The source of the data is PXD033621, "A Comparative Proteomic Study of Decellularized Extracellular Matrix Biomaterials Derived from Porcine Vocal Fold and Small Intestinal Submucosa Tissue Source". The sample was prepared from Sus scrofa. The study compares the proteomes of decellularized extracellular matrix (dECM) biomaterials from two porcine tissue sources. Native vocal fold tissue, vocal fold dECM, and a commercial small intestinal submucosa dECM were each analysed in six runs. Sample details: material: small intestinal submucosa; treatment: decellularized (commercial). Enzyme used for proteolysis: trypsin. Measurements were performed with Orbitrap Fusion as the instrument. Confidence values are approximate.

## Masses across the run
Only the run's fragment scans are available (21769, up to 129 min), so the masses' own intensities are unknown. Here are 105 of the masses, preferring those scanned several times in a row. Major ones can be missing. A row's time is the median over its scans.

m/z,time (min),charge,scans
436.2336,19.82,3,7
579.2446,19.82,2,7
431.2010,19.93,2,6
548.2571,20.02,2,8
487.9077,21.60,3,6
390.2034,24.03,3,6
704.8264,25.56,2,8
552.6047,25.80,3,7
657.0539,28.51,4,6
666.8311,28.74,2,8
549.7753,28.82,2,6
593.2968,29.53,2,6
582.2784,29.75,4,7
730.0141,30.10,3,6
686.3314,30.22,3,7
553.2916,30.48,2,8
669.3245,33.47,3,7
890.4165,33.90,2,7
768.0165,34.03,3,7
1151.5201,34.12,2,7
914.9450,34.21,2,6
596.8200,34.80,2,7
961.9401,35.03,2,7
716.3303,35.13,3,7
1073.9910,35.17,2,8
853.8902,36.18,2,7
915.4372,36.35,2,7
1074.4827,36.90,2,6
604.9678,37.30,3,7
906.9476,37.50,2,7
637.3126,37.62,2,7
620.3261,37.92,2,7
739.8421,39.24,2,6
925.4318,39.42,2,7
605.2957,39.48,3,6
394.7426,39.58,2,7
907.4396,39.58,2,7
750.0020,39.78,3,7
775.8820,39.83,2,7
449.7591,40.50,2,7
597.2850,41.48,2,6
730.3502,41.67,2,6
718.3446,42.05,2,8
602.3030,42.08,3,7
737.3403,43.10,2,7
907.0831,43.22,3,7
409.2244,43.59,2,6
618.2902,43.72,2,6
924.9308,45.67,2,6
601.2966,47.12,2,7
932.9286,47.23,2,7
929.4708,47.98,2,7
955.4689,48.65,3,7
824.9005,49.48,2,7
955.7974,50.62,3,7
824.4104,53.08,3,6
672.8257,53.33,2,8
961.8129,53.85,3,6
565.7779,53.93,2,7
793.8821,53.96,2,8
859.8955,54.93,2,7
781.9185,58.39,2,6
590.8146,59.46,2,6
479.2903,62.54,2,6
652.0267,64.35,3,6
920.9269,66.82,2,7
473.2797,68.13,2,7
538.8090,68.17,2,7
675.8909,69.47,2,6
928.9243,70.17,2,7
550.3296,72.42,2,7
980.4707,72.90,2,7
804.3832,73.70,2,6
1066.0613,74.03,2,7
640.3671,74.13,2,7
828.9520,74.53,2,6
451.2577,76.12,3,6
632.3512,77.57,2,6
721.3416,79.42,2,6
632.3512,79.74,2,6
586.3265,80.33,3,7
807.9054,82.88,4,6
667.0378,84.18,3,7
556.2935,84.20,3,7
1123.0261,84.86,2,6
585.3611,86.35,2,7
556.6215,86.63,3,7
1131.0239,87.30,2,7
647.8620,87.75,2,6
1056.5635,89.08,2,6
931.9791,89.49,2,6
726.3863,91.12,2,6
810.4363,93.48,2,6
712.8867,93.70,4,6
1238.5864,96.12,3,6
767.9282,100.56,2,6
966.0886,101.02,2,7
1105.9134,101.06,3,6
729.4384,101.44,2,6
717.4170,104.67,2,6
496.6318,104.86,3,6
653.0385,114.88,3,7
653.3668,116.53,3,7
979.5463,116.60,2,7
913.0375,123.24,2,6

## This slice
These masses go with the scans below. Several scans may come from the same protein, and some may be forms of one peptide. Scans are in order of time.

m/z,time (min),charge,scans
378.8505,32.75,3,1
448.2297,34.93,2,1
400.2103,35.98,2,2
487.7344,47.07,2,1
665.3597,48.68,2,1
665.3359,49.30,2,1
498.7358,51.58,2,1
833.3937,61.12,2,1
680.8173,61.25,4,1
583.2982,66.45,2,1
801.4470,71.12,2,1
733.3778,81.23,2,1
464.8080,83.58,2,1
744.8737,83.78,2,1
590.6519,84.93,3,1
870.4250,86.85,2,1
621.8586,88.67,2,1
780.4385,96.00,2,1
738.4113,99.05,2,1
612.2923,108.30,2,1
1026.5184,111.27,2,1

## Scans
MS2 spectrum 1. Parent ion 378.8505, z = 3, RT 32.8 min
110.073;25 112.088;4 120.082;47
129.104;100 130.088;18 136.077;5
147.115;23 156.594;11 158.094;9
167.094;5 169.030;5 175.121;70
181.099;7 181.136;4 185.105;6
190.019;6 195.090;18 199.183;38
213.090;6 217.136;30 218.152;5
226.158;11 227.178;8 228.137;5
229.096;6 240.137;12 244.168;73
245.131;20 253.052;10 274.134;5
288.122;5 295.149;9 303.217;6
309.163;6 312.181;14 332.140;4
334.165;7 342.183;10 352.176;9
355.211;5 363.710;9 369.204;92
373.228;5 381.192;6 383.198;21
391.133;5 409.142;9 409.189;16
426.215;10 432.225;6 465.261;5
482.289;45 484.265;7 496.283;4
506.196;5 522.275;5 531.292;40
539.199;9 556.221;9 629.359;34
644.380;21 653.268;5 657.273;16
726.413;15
Peak identities: imm H 110.073, imm R-NH3 112.088, imm F 120.082, y2++ 156.594, y1-NH3+ 158.094, int GH-CO 167.094, y1+ 175.121, y3++ 185.105, int GH 195.090, int PF-CO 217.136, int KP 226.158, int PF 245.131, a2+ 253.052, y2+ 312.181, y3-NH3+ 352.176, y6++ 363.710, y3+ 369.204, int KPF 373.228, b3-H2O+ 391.133, b3+ 409.142, y4-NH3+ 465.261, y4+ 482.289, b4+ 506.196, y5+ 629.359, b5+ 653.268, y6+ 726.413
Assignment: C[Trioxidation]EKPFLGHR, 85%
From: LIM and senescent cell antigen-like-containing domain protein 2 (A0A481BEJ4)

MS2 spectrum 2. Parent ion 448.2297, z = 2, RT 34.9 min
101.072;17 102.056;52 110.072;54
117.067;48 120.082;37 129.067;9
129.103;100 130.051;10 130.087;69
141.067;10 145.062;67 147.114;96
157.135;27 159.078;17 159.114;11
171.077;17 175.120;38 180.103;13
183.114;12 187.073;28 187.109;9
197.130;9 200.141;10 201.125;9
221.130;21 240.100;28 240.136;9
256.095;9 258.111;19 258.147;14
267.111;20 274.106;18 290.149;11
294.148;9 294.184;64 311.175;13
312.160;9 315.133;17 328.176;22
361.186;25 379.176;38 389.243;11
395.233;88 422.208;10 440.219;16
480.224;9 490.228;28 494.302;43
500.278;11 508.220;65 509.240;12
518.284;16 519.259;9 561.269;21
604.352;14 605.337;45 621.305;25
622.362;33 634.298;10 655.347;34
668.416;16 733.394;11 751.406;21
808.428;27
Peak identities: imm Q 101.072, imm E 102.056, a2+ 117.067, imm F 120.082, y1-H2O+ 129.103, y1-NH3+ 130.087, b2+ 145.062, y1+ 147.114, int GE-CO 159.078, int VT-H2O 183.114, int GE 187.073, int VT 201.125, int EQ-H2O 240.100, b3-H2O+ 256.095, int EQ 258.111, b3+ 274.106, y2+ 294.184, int GEQ 315.133, y3+ 395.233, y4+ 494.302, y5-H2O+ 604.352, y5-NH3+ 605.337, y5+ 622.362, y6-H2O+ 733.394, y6+ 751.406, y7+ 808.428
Assignment: SGEQVTFK, 99%
From: Complement factor H isoform a (A0A480TLF3)

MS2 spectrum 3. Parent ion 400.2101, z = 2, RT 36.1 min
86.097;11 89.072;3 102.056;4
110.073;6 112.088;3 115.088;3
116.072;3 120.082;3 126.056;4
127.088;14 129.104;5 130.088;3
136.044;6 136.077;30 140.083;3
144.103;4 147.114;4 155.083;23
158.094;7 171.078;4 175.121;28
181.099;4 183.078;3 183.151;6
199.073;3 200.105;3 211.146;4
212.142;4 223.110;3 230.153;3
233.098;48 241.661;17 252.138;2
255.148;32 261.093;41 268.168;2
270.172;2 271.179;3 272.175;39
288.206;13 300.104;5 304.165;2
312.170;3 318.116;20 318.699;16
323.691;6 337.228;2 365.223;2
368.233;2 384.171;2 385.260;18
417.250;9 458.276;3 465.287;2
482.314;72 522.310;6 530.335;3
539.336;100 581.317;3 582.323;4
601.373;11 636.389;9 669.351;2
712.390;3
Peak identities: imm L/I 86.097, imm R-NH3 112.088, int PG-CO 127.088, a1+ 136.044, int PG 155.083, y1-NH3+ 158.094, y1+ 175.121, int PL-CO 183.151, int PL 211.146, a2+ 233.098, y4++ 241.661, int PGP 252.138, y2-NH3+ 255.148, b2+ 261.093, int GPL 268.168, y5++ 270.172, y2+ 272.175, b3-H2O+ 300.104, b3+ 318.116, y6++ 318.699, int PGPL 365.223, y3-NH3+ 368.233, y3+ 385.260, y4-NH3+ 465.287, y4+ 482.314, y5-NH3+ 522.310, y5+ 539.336, y6+ 636.389
Assignment: M[Dioxidation]PGPLPR, 90%
From: Fibromodulin (FMOD, A0A8D1W6S0)

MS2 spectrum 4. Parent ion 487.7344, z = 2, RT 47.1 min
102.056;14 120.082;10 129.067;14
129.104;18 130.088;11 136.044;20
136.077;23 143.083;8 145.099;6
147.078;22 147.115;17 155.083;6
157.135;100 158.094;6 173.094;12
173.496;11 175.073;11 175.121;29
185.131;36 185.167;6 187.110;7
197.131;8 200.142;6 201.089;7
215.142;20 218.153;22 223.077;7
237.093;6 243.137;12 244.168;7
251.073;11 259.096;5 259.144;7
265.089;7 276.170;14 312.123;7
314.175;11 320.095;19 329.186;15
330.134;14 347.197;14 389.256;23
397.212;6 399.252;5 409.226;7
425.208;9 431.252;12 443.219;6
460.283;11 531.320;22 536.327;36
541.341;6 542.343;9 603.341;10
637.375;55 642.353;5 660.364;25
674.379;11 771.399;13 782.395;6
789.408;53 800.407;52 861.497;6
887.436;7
Peak identities: imm F 120.082, a2+ 147.078, y1-NH3+ 158.094, b2+ 175.073, y1+ 175.121, y2-NH3+ 259.144, y2+ 276.170, b3-H2O+ 320.095, y3+ 389.256, y4+ 536.327, y5+ 637.375, y6-H2O+ 782.395, y6+ 800.407, y7+ 887.436
Assignment: SSM[Dioxidation]TFLTR, 90%
From: RNA-splicing ligase RtcB homolog (RTCB, Q19PY3)

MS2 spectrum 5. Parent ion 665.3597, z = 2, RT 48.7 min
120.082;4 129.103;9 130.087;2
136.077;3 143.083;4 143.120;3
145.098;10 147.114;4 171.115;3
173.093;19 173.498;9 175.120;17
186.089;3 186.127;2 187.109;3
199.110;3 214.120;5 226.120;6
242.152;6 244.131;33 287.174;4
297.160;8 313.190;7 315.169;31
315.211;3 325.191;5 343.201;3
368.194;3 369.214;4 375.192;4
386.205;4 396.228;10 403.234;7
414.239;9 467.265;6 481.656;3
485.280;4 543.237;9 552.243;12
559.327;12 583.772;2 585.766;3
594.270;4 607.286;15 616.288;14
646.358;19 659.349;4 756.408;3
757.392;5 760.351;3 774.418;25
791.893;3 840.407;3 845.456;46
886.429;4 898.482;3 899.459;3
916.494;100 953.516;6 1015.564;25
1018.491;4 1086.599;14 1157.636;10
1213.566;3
Peak identities: int AA 143.083, int AV-CO 143.120, a2+ 145.098, int AV 171.115, b2+ 173.093, y1+ 175.120, int AAA 214.120, b3-H2O+ 226.120, int AAV 242.152, b3+ 244.131, a4+ 287.174, b4-H2O+ 297.160, int AAAV 313.190, b4+ 315.169, y3-NH3+ 386.205, b5-H2O+ 396.228, y3+ 403.234, b5+ 414.239, b6-H2O+ 467.265, b6+ 485.280, y5+ 559.327, y6+ 646.358, y7-H2O+ 756.408, y7-NH3+ 757.392, y7+ 774.418, y8+ 845.456, y9-H2O+ 898.482, y9-NH3+ 899.459, y9+ 916.494, y10+ 1015.564, y11+ 1086.599, y12+ 1157.636
Assignment: TAAAVAAQSGVLDR, 99%
From: Sulfide:quinone oxidoreductase, mitochondrial (SQOR, F1SN58)

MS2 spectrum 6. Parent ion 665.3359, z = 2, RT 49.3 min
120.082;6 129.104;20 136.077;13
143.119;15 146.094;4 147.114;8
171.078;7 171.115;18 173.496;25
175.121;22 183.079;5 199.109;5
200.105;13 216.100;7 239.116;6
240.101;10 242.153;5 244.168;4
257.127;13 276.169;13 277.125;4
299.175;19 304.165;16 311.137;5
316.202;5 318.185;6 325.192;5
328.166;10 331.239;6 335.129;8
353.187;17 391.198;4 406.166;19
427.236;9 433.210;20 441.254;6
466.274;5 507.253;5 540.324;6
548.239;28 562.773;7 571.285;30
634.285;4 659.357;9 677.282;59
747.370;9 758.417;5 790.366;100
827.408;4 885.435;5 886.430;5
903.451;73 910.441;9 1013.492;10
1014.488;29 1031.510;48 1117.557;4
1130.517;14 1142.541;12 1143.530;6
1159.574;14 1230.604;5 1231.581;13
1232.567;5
Peak identities: a2+ 143.119, b2+ 171.115, y1+ 175.121, int AQ 200.105, int QL 242.153, int QQ 257.127, b3+ 299.175, y2+ 304.165, int AQQ 328.166, b4+ 427.236, y3+ 433.210, int AQQL 441.254, y8-H2O++ 507.253, b5+ 540.324, y4+ 548.239, y9-H2O++ 571.285, y5+ 677.282, y6+ 790.366, y7-H2O+ 885.435, y7-NH3+ 886.430, y7+ 903.451, y8-H2O+ 1013.492, y8-NH3+ 1014.488, y8+ 1031.510, y9-NH3+ 1142.541, y9+ 1159.574, y10+ 1230.604
Assignment: VAQQLLEDEER, 99%
From: Extended synaptotagmin-1 (A0A4X1W947)

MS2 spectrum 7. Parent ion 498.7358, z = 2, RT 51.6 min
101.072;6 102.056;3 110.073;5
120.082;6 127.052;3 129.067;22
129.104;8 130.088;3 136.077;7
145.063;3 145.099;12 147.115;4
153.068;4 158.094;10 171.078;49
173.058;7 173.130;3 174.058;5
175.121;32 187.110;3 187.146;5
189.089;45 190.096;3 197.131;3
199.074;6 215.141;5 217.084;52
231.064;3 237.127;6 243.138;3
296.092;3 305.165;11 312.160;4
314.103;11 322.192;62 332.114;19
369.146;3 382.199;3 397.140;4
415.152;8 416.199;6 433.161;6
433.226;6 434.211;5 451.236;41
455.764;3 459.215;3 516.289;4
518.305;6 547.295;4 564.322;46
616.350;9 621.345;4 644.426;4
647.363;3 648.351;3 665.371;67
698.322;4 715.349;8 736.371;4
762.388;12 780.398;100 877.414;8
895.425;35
Peak identities: imm E 102.056, imm F 120.082, y1-NH3+ 158.094, y1+ 175.121, int TI-CO 187.146, a2+ 189.089, int TI-H2O 197.131, b2-H2O+ 199.074, int TI 215.141, b2+ 217.084, int DD 231.064, int IE 243.138, y2-NH3+ 305.165, b3-H2O+ 314.103, y2+ 322.192, b3+ 332.114, b4-H2O+ 415.152, b4+ 433.161, y3-H2O+ 433.226, y3-NH3+ 434.211, y3+ 451.236, int DTIE 459.215, y4-NH3+ 547.295, y4+ 564.322, y5-H2O+ 647.363, y5+ 665.371, y6-H2O+ 762.388, y6+ 780.398, y7-H2O+ 877.414, y7+ 895.425
Assignment: TDDTIEFR, 99%
From: Complement factor H isoform a (A0A480TLF3)

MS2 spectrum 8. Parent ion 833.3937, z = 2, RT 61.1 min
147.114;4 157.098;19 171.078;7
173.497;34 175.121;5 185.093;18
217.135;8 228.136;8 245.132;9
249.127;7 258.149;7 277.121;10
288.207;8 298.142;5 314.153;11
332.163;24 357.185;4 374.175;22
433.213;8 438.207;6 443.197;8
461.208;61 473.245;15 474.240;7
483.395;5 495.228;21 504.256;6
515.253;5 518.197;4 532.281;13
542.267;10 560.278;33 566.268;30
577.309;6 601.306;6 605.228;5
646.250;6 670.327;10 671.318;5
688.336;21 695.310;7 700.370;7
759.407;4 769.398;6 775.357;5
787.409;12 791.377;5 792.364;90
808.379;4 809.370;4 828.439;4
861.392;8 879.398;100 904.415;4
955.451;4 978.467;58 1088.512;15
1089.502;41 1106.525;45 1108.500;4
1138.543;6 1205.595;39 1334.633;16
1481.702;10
Peak identities: y1+ 147.114, a2+ 157.098, b2+ 185.093, int PF-CO 217.135, int VQ 228.136, int PF 245.132, int FE-CO 249.127, y2-NH3+ 258.149, int FE 277.121, int PEA 298.142, b3-H2O+ 314.153, b3+ 332.163, int PFE 374.175, a4+ 433.213, y3+ 438.207, b4-H2O+ 443.197, b4+ 461.208, int PFEV 473.245, y4+ 495.228, int PEAGM[Dioxidation] 518.197, a5+ 532.281, b5-H2O+ 542.267, b5+ 560.278, y5+ 566.268, int PFEVQ 601.306, b6-H2O+ 670.327, b6+ 688.336, y6+ 695.310, int PFEVQV 700.370, a7+ 759.407, b7-H2O+ 769.398, b7+ 787.409, y7+ 792.364, y8-H2O+ 861.392, y8+ 879.398, y9+ 978.467, y10-H2O+ 1088.512, y10-NH3+ 1089.502, y10+ 1106.525, y11+ 1205.595, y12+ 1334.633, y13+ 1481.702
Assignment: SPFEVQVSPEAGM[Dioxidation]QK, 90%
From: Filamin C (FLNC, A0A8D0QL10)

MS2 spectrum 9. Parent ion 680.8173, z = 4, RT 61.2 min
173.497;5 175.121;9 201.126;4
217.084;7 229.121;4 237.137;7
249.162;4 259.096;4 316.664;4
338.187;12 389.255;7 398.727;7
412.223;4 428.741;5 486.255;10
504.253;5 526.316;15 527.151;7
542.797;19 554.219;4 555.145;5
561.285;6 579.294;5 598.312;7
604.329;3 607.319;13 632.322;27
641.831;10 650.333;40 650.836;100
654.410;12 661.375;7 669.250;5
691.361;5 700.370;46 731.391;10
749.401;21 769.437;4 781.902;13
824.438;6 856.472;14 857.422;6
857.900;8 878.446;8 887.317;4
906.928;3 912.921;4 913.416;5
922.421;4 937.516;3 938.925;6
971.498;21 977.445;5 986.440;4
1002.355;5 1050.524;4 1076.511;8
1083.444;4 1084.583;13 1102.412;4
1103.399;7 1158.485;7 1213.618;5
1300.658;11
Peak identities: y1+ 175.121, int VE-CO 201.126, int SE 217.084, int VE 229.121, b2+ 237.137, int EE 259.096, b7-H2O++ 316.664, b3+ 338.187, y3+ 389.255, int PSGAV 412.223, y7++ 428.741, y8++ 486.255, b10++ 504.253, y4+ 526.316, y9++ 542.797, b6-H2O+ 561.285, b6+ 579.294, y10-H2O++ 598.312, y10++ 607.319, b7-H2O+ 632.322, y11-H2O++ 641.831, b7+ 650.333, y11++ 650.836, y5+ 654.410, y12-H2O++ 691.361, y12++ 700.370, b8-H2O+ 731.391, b8+ 749.401, y6+ 769.437, y13++ 781.902, y7+ 856.472, b9+ 878.446, y15-H2O++ 912.921, y15-NH3++ 913.416, y8+ 971.498, y16-H2O++ 977.445, y16++ 986.440, y9+ 1084.583, b11+ 1158.485, y10+ 1213.618, y11+ 1300.658
Assignment: VHTPSGAVEEC[Trioxidation]YVSELDSDKHTIR, 90%
From: Filamin C (FLNC, A0A8D0QL10)

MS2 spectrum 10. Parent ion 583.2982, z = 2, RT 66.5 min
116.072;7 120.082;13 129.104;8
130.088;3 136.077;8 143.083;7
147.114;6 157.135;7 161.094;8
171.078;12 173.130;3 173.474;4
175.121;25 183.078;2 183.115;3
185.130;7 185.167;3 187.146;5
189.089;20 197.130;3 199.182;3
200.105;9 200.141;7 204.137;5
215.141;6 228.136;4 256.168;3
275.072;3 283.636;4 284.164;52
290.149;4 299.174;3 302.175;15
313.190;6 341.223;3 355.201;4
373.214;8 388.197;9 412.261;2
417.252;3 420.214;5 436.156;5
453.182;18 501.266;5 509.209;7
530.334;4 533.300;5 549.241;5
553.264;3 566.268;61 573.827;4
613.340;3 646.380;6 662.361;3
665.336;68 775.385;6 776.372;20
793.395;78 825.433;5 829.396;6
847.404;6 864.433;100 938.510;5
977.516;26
Peak identities: int LA-CO 157.135, a2+ 161.094, b2-H2O+ 171.078, y1+ 175.121, int LA 185.130, int TL-CO 187.146, b2+ 189.089, int TL-H2O 197.130, int AQ 200.105, int QV-CO 200.141, int TL 215.141, int QV 228.136, b3-H2O+ 284.164, y2+ 290.149, int AQV 299.174, b3+ 302.175, int LAQ 313.190, int QVI 341.223, b4-H2O+ 355.201, b4+ 373.214, y6-H2O++ 388.197, int LAQV 412.261, y3-NH3+ 436.156, y3+ 453.182, b5+ 501.266, y4-NH3+ 549.241, y4+ 566.268, y5+ 665.336, y6-H2O+ 775.385, y6-NH3+ 776.372, y6+ 793.395, y7-NH3+ 847.404, y7+ 864.433, y8+ 977.516
Assignment: STLAQVIM[Dioxidation]DR, 90%
From: 2',3'-cyclic-nucleotide 3'-phosphodiesterase (CNP, A0A4X1U7M1)

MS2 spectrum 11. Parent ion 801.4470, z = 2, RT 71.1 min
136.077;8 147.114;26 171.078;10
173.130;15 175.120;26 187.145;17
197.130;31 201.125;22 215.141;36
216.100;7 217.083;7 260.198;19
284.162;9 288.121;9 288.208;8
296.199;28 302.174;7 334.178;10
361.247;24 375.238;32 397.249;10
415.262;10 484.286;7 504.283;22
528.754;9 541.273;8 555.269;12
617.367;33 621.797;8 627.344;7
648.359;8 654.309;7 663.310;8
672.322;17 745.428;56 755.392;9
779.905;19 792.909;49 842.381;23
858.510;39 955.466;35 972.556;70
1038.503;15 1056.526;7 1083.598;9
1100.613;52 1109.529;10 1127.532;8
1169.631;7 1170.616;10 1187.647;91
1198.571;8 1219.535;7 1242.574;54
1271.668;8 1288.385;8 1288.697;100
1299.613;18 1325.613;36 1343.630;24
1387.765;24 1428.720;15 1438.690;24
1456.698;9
Peak identities: int TV-CO 173.130, y1+ 175.120, a2+ 187.145, b2-H2O+ 197.130, int TV 201.125, b2+ 215.141, int SQ 216.100, int ES 217.083, int TVT-H2O 284.162, y2+ 288.208, b3-H2O+ 296.199, int TVT 302.174, y3+ 375.238, b4-H2O+ 397.249, b4+ 415.262, b5-H2O+ 484.286, y4+ 504.283, y5+ 617.367, y6+ 745.428, y7+ 858.510, y8+ 972.556, y9-NH3+ 1083.598, y9+ 1100.613, y10-H2O+ 1169.631, y10-NH3+ 1170.616, y10+ 1187.647, y11-NH3+ 1271.668, y11+ 1288.697, y12+ 1387.765
Assignment: LTVTSQNLQLESLR, 99%
From: Ia antigen-associated invariant chain (CD74, A0A8D1JTR5)

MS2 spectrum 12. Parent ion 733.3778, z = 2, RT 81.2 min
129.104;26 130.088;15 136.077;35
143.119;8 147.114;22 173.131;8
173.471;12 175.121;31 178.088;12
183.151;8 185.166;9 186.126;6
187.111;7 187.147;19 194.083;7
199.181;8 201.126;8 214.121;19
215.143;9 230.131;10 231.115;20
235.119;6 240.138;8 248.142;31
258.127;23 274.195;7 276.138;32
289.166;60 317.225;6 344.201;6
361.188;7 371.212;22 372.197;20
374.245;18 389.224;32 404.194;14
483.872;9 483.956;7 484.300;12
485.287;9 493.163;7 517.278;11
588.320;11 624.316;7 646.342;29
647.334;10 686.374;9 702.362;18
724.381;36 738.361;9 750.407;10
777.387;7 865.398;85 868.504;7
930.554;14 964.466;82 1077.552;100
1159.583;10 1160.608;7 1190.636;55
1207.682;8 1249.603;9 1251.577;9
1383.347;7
Peak identities: y1+ 175.121, a2+ 248.142, b2-H2O+ 258.127, b2+ 276.138, y2+ 289.166, b3-H2O+ 371.212, b3-NH3+ 372.197, b3+ 389.224, y3+ 404.194, b4-H2O+ 484.300, b4-NH3+ 485.287, y4+ 517.278, y5+ 588.320, y6+ 702.362, precursor-H2O++ 724.381, y7+ 865.398, y8+ 964.466, y9+ 1077.552, y10+ 1190.636
Assignment: QFILVM[Dioxidation]NALDNR, 90%
From: SUMO-activating enzyme subunit 2 (A0A8D2BIX1)

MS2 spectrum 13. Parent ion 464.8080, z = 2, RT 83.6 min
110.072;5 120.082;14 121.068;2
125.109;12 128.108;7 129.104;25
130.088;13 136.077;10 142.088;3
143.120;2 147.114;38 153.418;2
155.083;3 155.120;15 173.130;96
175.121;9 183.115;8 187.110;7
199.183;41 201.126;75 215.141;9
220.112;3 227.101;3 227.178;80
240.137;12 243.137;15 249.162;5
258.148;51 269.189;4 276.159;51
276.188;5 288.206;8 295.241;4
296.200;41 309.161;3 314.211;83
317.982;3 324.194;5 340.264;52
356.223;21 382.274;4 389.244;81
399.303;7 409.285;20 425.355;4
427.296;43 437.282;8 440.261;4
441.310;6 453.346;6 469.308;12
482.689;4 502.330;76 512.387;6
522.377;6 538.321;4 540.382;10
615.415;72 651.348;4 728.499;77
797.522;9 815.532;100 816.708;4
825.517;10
Peak identities: y1-H2O+ 129.104, y1-NH3+ 130.088, y1+ 147.114, a2+ 173.130, b2-H2O+ 183.115, int LL-CO 199.183, b2+ 201.126, int LE-CO 215.141, int LL 227.178, int LE 243.137, y2-H2O+ 258.148, y2+ 276.159, b3-H2O+ 296.200, b3+ 314.211, int LLL 340.264, int LLE 356.223, y3+ 389.244, a4+ 399.303, b4-H2O+ 409.285, b4+ 427.296, int LLLL 453.346, int LLLE 469.308, y4+ 502.330, a5+ 512.387, b5-H2O+ 522.377, b5+ 540.382, y5+ 615.415, y6+ 728.499, y7-H2O+ 797.522, y7+ 815.532
Assignment: LSLLLLEK, 99%
From: Triokinase/FMN cyclase (TKFC, F1RKQ4)

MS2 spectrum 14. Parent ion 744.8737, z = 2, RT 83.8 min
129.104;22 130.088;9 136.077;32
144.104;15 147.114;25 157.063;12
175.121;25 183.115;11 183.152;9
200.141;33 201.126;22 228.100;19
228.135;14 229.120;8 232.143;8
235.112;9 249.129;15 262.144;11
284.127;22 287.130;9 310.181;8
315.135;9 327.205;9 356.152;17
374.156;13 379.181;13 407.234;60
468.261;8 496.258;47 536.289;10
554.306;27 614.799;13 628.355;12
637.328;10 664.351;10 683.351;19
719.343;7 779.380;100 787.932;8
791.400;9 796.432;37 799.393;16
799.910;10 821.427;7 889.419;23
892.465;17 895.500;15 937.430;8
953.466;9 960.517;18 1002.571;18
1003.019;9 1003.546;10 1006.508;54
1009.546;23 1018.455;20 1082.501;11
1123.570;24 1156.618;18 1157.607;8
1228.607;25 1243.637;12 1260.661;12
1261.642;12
Peak identities: y1-H2O+ 129.104, y1-NH3+ 130.088, imm Y 136.077, y1+ 147.114, b2-H2O+ 157.063, b3-H2O+ 228.100, y2+ 310.181, b4-H2O+ 315.135, int NVI 327.205, y3+ 407.234, y4-H2O+ 536.289, y4+ 554.306, y5+ 683.351, y6+ 796.432, y7+ 895.500, y8+ 1009.546, y9+ 1156.618, y10+ 1243.637
Assignment: SSASFNVIEFPYK, 99%
From: Integrin alpha-V (ITGAV, A0A8D1Z4C9)

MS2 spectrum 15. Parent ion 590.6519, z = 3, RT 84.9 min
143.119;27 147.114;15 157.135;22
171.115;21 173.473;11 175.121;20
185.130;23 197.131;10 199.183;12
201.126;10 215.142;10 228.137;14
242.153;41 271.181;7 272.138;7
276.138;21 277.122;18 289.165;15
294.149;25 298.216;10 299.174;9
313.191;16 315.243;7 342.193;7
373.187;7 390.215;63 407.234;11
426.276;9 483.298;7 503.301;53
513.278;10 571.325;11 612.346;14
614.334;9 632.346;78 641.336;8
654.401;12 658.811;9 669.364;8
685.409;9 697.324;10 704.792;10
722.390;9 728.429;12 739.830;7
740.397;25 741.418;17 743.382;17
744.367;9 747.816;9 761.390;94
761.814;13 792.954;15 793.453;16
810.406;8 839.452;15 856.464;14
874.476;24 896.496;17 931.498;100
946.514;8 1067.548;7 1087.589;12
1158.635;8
Peak identities: a2+ 143.119, int AL-CO 157.135, b2+ 171.115, y1+ 175.121, int AL 185.130, int IT-H2O 197.131, int IT 215.142, b3+ 228.137, int GAL 242.153, a4+ 271.181, y2-NH3+ 272.138, y2+ 289.165, b4+ 299.174, int AGAL 313.191, y3-NH3+ 373.187, y3+ 390.215, b6+ 483.298, y4+ 503.301, b7+ 612.346, y5-H2O+ 614.334, y5+ 632.346, b9-H2O+ 722.390, b9+ 740.397, y6-H2O+ 743.382, y6-NH3+ 744.367, y6+ 761.390, y7-H2O+ 856.464, y7+ 874.476, b11+ 896.496, y8+ 931.498, y10+ 1087.589, y11+ 1158.635
Assignment: VAGALAEAGVGLEEITNR, 99%
From: Triokinase/FMN cyclase (TKFC, F1RKQ4)

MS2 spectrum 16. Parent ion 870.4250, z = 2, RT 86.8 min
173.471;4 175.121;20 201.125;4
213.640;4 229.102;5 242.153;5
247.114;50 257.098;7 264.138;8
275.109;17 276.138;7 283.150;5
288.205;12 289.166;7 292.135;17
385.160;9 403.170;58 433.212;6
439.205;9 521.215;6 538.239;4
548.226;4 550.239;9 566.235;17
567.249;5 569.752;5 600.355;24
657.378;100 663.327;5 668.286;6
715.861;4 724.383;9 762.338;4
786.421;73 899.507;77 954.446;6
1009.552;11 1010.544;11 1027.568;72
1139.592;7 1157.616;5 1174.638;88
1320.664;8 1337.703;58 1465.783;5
Peak identities: y1+ 175.121, int LQ 242.153, a2+ 247.114, b2-H2O+ 257.098, int QY-CO 264.138, b2+ 275.109, int FQ 276.138, y2+ 288.205, int QY 292.135, b3-H2O+ 385.160, b3+ 403.170, int QYF 439.205, a4+ 538.239, b4-H2O+ 548.226, b4+ 566.235, y5+ 600.355, y6+ 657.378, y12-H2O++ 724.383, y7+ 786.421, y8+ 899.507, b7+ 954.446, y9-H2O+ 1009.552, y9-NH3+ 1010.544, y9+ 1027.568, y10-NH3+ 1157.616, y10+ 1174.638, y11-NH3+ 1320.664, y11+ 1337.703
Assignment: C[Carboxymethyl]LQYFQLEGPNTIR, 99%
From: Complement factor H isoform a (A0A480TLF3)

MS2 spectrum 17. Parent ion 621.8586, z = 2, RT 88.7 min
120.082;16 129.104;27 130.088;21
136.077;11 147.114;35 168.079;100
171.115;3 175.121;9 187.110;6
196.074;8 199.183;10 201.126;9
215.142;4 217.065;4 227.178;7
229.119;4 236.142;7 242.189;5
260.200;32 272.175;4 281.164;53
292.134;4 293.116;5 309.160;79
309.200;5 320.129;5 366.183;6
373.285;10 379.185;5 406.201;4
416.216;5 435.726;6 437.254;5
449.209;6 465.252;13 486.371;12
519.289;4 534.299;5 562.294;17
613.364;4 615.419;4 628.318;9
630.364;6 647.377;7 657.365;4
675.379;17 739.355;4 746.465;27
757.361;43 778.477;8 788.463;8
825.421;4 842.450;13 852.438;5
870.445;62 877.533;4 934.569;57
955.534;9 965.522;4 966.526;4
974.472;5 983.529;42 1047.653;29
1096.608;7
Peak identities: y1-H2O+ 129.104, y1-NH3+ 130.088, y1+ 147.114, a2+ 201.126, b2+ 229.119, y2-H2O+ 242.189, y2+ 260.200, y3+ 373.285, y4+ 486.371, y5+ 615.419, b5+ 628.318, b6-H2O+ 739.355, b6+ 757.361, a7+ 842.450, b7-H2O+ 852.438, b7+ 870.445, a8+ 955.534, b8-H2O+ 965.522, b8-H2O+ isotope 966.526, b8+ 983.529, b9+ 1096.608
Assignment: VEWVNELILK, 99%
From: Alpha-2,8-sialyltransferase 8B (ST8SIA2, M1FW61)

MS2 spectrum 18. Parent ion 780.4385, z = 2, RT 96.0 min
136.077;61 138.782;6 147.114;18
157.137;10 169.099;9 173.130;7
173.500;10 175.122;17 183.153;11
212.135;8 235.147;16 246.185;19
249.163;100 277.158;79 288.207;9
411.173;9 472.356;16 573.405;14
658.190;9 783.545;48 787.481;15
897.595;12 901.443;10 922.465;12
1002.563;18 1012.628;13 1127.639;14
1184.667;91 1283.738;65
Peak identities: imm Y 136.077, y1+ 147.114, y2+ 246.185, a2+ 249.163, b2+ 277.158, y4+ 472.356, y5+ 573.405, y7+ 783.545, y8+ 897.595, y10+ 1127.639, y11+ 1184.667, y12+ 1283.738
Assignment: IYVGDDNPLTLIVK, 99%
From: Integrin alpha-V (ITGAV, A0A8D1Z4C9)

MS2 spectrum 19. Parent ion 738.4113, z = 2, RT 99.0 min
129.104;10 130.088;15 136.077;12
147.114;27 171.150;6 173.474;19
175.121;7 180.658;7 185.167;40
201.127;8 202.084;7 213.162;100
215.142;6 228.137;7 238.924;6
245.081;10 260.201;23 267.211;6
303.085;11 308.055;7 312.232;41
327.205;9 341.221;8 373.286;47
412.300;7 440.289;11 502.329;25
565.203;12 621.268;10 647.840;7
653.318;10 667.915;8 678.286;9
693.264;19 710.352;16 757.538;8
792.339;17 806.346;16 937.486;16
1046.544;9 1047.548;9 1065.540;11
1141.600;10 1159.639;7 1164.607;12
Peak identities: y1-H2O+ 129.104, y1-NH3+ 130.088, y1+ 147.114, a2+ 185.167, b2+ 213.162, int VGA 228.137, y2+ 260.201, b3+ 312.232, int VVGA 327.205, y3+ 373.286, y4+ 502.329, y5+ 653.318, y6+ 710.352, y9+ 937.486, y11+ 1065.540, y12+ 1164.607
Assignment: VLVVGAGGIGC[Trioxidation]ELLK, 90%
From: SUMO-activating enzyme subunit 2 (A0A8D2BIX1)

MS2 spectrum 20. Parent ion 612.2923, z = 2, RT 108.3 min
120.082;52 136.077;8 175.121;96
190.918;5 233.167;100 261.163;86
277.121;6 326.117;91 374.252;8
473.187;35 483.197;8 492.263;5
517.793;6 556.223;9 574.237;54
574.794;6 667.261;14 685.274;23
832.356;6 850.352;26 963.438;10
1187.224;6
Peak identities: imm F 120.082, y1+ 175.121, a2+ 233.167, b2+ 261.163, int FE 277.121, y2+ 326.117, b3+ 374.252, y3+ 473.187, y4-H2O+ 556.223, y4+ 574.237, y5-H2O+ 685.274, y6+ 850.352, y7+ 963.438
Assignment: LFIFETFC[Trioxidation]R, 90%
From: Eukaryotic translation initiation factor 3 subunit E (EIF3E, A0A8D0PRP9)

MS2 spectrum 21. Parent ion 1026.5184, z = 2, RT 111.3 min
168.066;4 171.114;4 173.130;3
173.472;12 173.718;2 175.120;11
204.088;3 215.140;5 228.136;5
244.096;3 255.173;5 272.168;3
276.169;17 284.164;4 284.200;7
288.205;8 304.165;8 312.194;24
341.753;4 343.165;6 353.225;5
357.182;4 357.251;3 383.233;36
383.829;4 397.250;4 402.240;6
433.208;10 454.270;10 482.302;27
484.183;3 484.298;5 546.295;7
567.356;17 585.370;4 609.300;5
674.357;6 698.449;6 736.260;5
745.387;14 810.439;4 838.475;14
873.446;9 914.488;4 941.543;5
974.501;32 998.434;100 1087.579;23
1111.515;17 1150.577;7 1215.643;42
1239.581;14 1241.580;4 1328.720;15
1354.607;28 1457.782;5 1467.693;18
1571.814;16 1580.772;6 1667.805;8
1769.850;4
Peak identities: b2+ 171.114, y1+ 175.120, y2+ 276.169, b3+ 284.200, int LDQ 357.182, b5-H2O+ 454.270, b6-H2O+ 567.356, b6+ 585.370, y5+ 609.300, b7+ 698.449, b9+ 941.543, y8+ 998.434, y9+ 1111.515, y10+ 1239.581, y11+ 1354.607, y12+ 1467.693, y13+ 1580.772, y14+ 1667.805
Assignment: AVITSLLDQIPEM[Dioxidation]FADTR, 90%
From: Protein transport protein Sec24C isoform X1 (A0A480ECL1)

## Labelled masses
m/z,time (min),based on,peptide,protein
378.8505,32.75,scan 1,C[Trioxidation]EKPFLGHR,LIM and senescent cell antigen-like-containing domain protein 2 (A0A481BEJ4)
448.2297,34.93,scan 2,SGEQVTFK,Complement factor H isoform a (A0A480TLF3)
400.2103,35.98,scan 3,M[Dioxidation]PGPLPR,FMOD
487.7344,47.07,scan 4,SSM[Dioxidation]TFLTR,RTCB
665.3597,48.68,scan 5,TAAAVAAQSGVLDR,SQOR
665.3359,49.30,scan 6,VAQQLLEDEER,Extended synaptotagmin-1 (A0A4X1W947)
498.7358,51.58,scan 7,TDDTIEFR,Complement factor H isoform a (A0A480TLF3)
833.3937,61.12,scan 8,SPFEVQVSPEAGM[Dioxidation]QK,FLNC
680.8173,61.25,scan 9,VHTPSGAVEEC[Trioxidation]YVSELDSDKHTIR,FLNC
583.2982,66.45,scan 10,STLAQVIM[Dioxidation]DR,CNP
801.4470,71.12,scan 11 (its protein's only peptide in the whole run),LTVTSQNLQLESLR,CD74 (rests on one peptide)
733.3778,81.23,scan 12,QFILVM[Dioxidation]NALDNR,SUMO-activating enzyme subunit 2 (A0A8D2BIX1)
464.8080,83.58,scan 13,LSLLLLEK,TKFC
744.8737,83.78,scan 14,SSASFNVIEFPYK,ITGAV
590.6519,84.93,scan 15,VAGALAEAGVGLEEITNR,TKFC
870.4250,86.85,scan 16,C[Carboxymethyl]LQYFQLEGPNTIR,Complement factor H isoform a (A0A480TLF3)
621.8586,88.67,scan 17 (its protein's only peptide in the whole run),VEWVNELILK,ST8SIA2 (rests on one peptide)
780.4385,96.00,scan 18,IYVGDDNPLTLIVK,ITGAV
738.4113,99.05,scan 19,VLVVGAGGIGC[Trioxidation]ELLK,SUMO-activating enzyme subunit 2 (A0A8D2BIX1)
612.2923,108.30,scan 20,LFIFETFC[Trioxidation]R,EIF3E
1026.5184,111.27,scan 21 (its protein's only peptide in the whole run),AVITSLLDQIPEM[Dioxidation]FADTR,Protein transport protein Sec24C isoform X1 (A0A480ECL1) (rests on one peptide)

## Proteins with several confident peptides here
- Scans 2, 7 and 16: 3 peptides of Complement factor H isoform a (A0A480TLF3). These scans cover residues 1023-1044 and 1205-1212 of its 1241 residues.
- Scans 8 and 9: 2 peptides of Filamin C (FLNC, A0A8D0QL10). These scans cover residues 581-595 and 2460-2483 of its 2741 residues.
- Scans 12 and 19: 2 peptides of SUMO-activating enzyme subunit 2 (A0A8D2BIX1). These scans cover residues 20-34 and 108-119 of its 662 residues.
- Scans 13 and 15: 2 peptides of Triokinase/FMN cyclase (TKFC, F1RKQ4). These scans cover residues 163-180 and 435-442 of its 579 residues.
- Scans 14 and 18: 2 peptides of Integrin alpha-V (ITGAV, A0A8D1Z4C9). These scans cover residues 652-665 and 956-968 of its 1052 residues.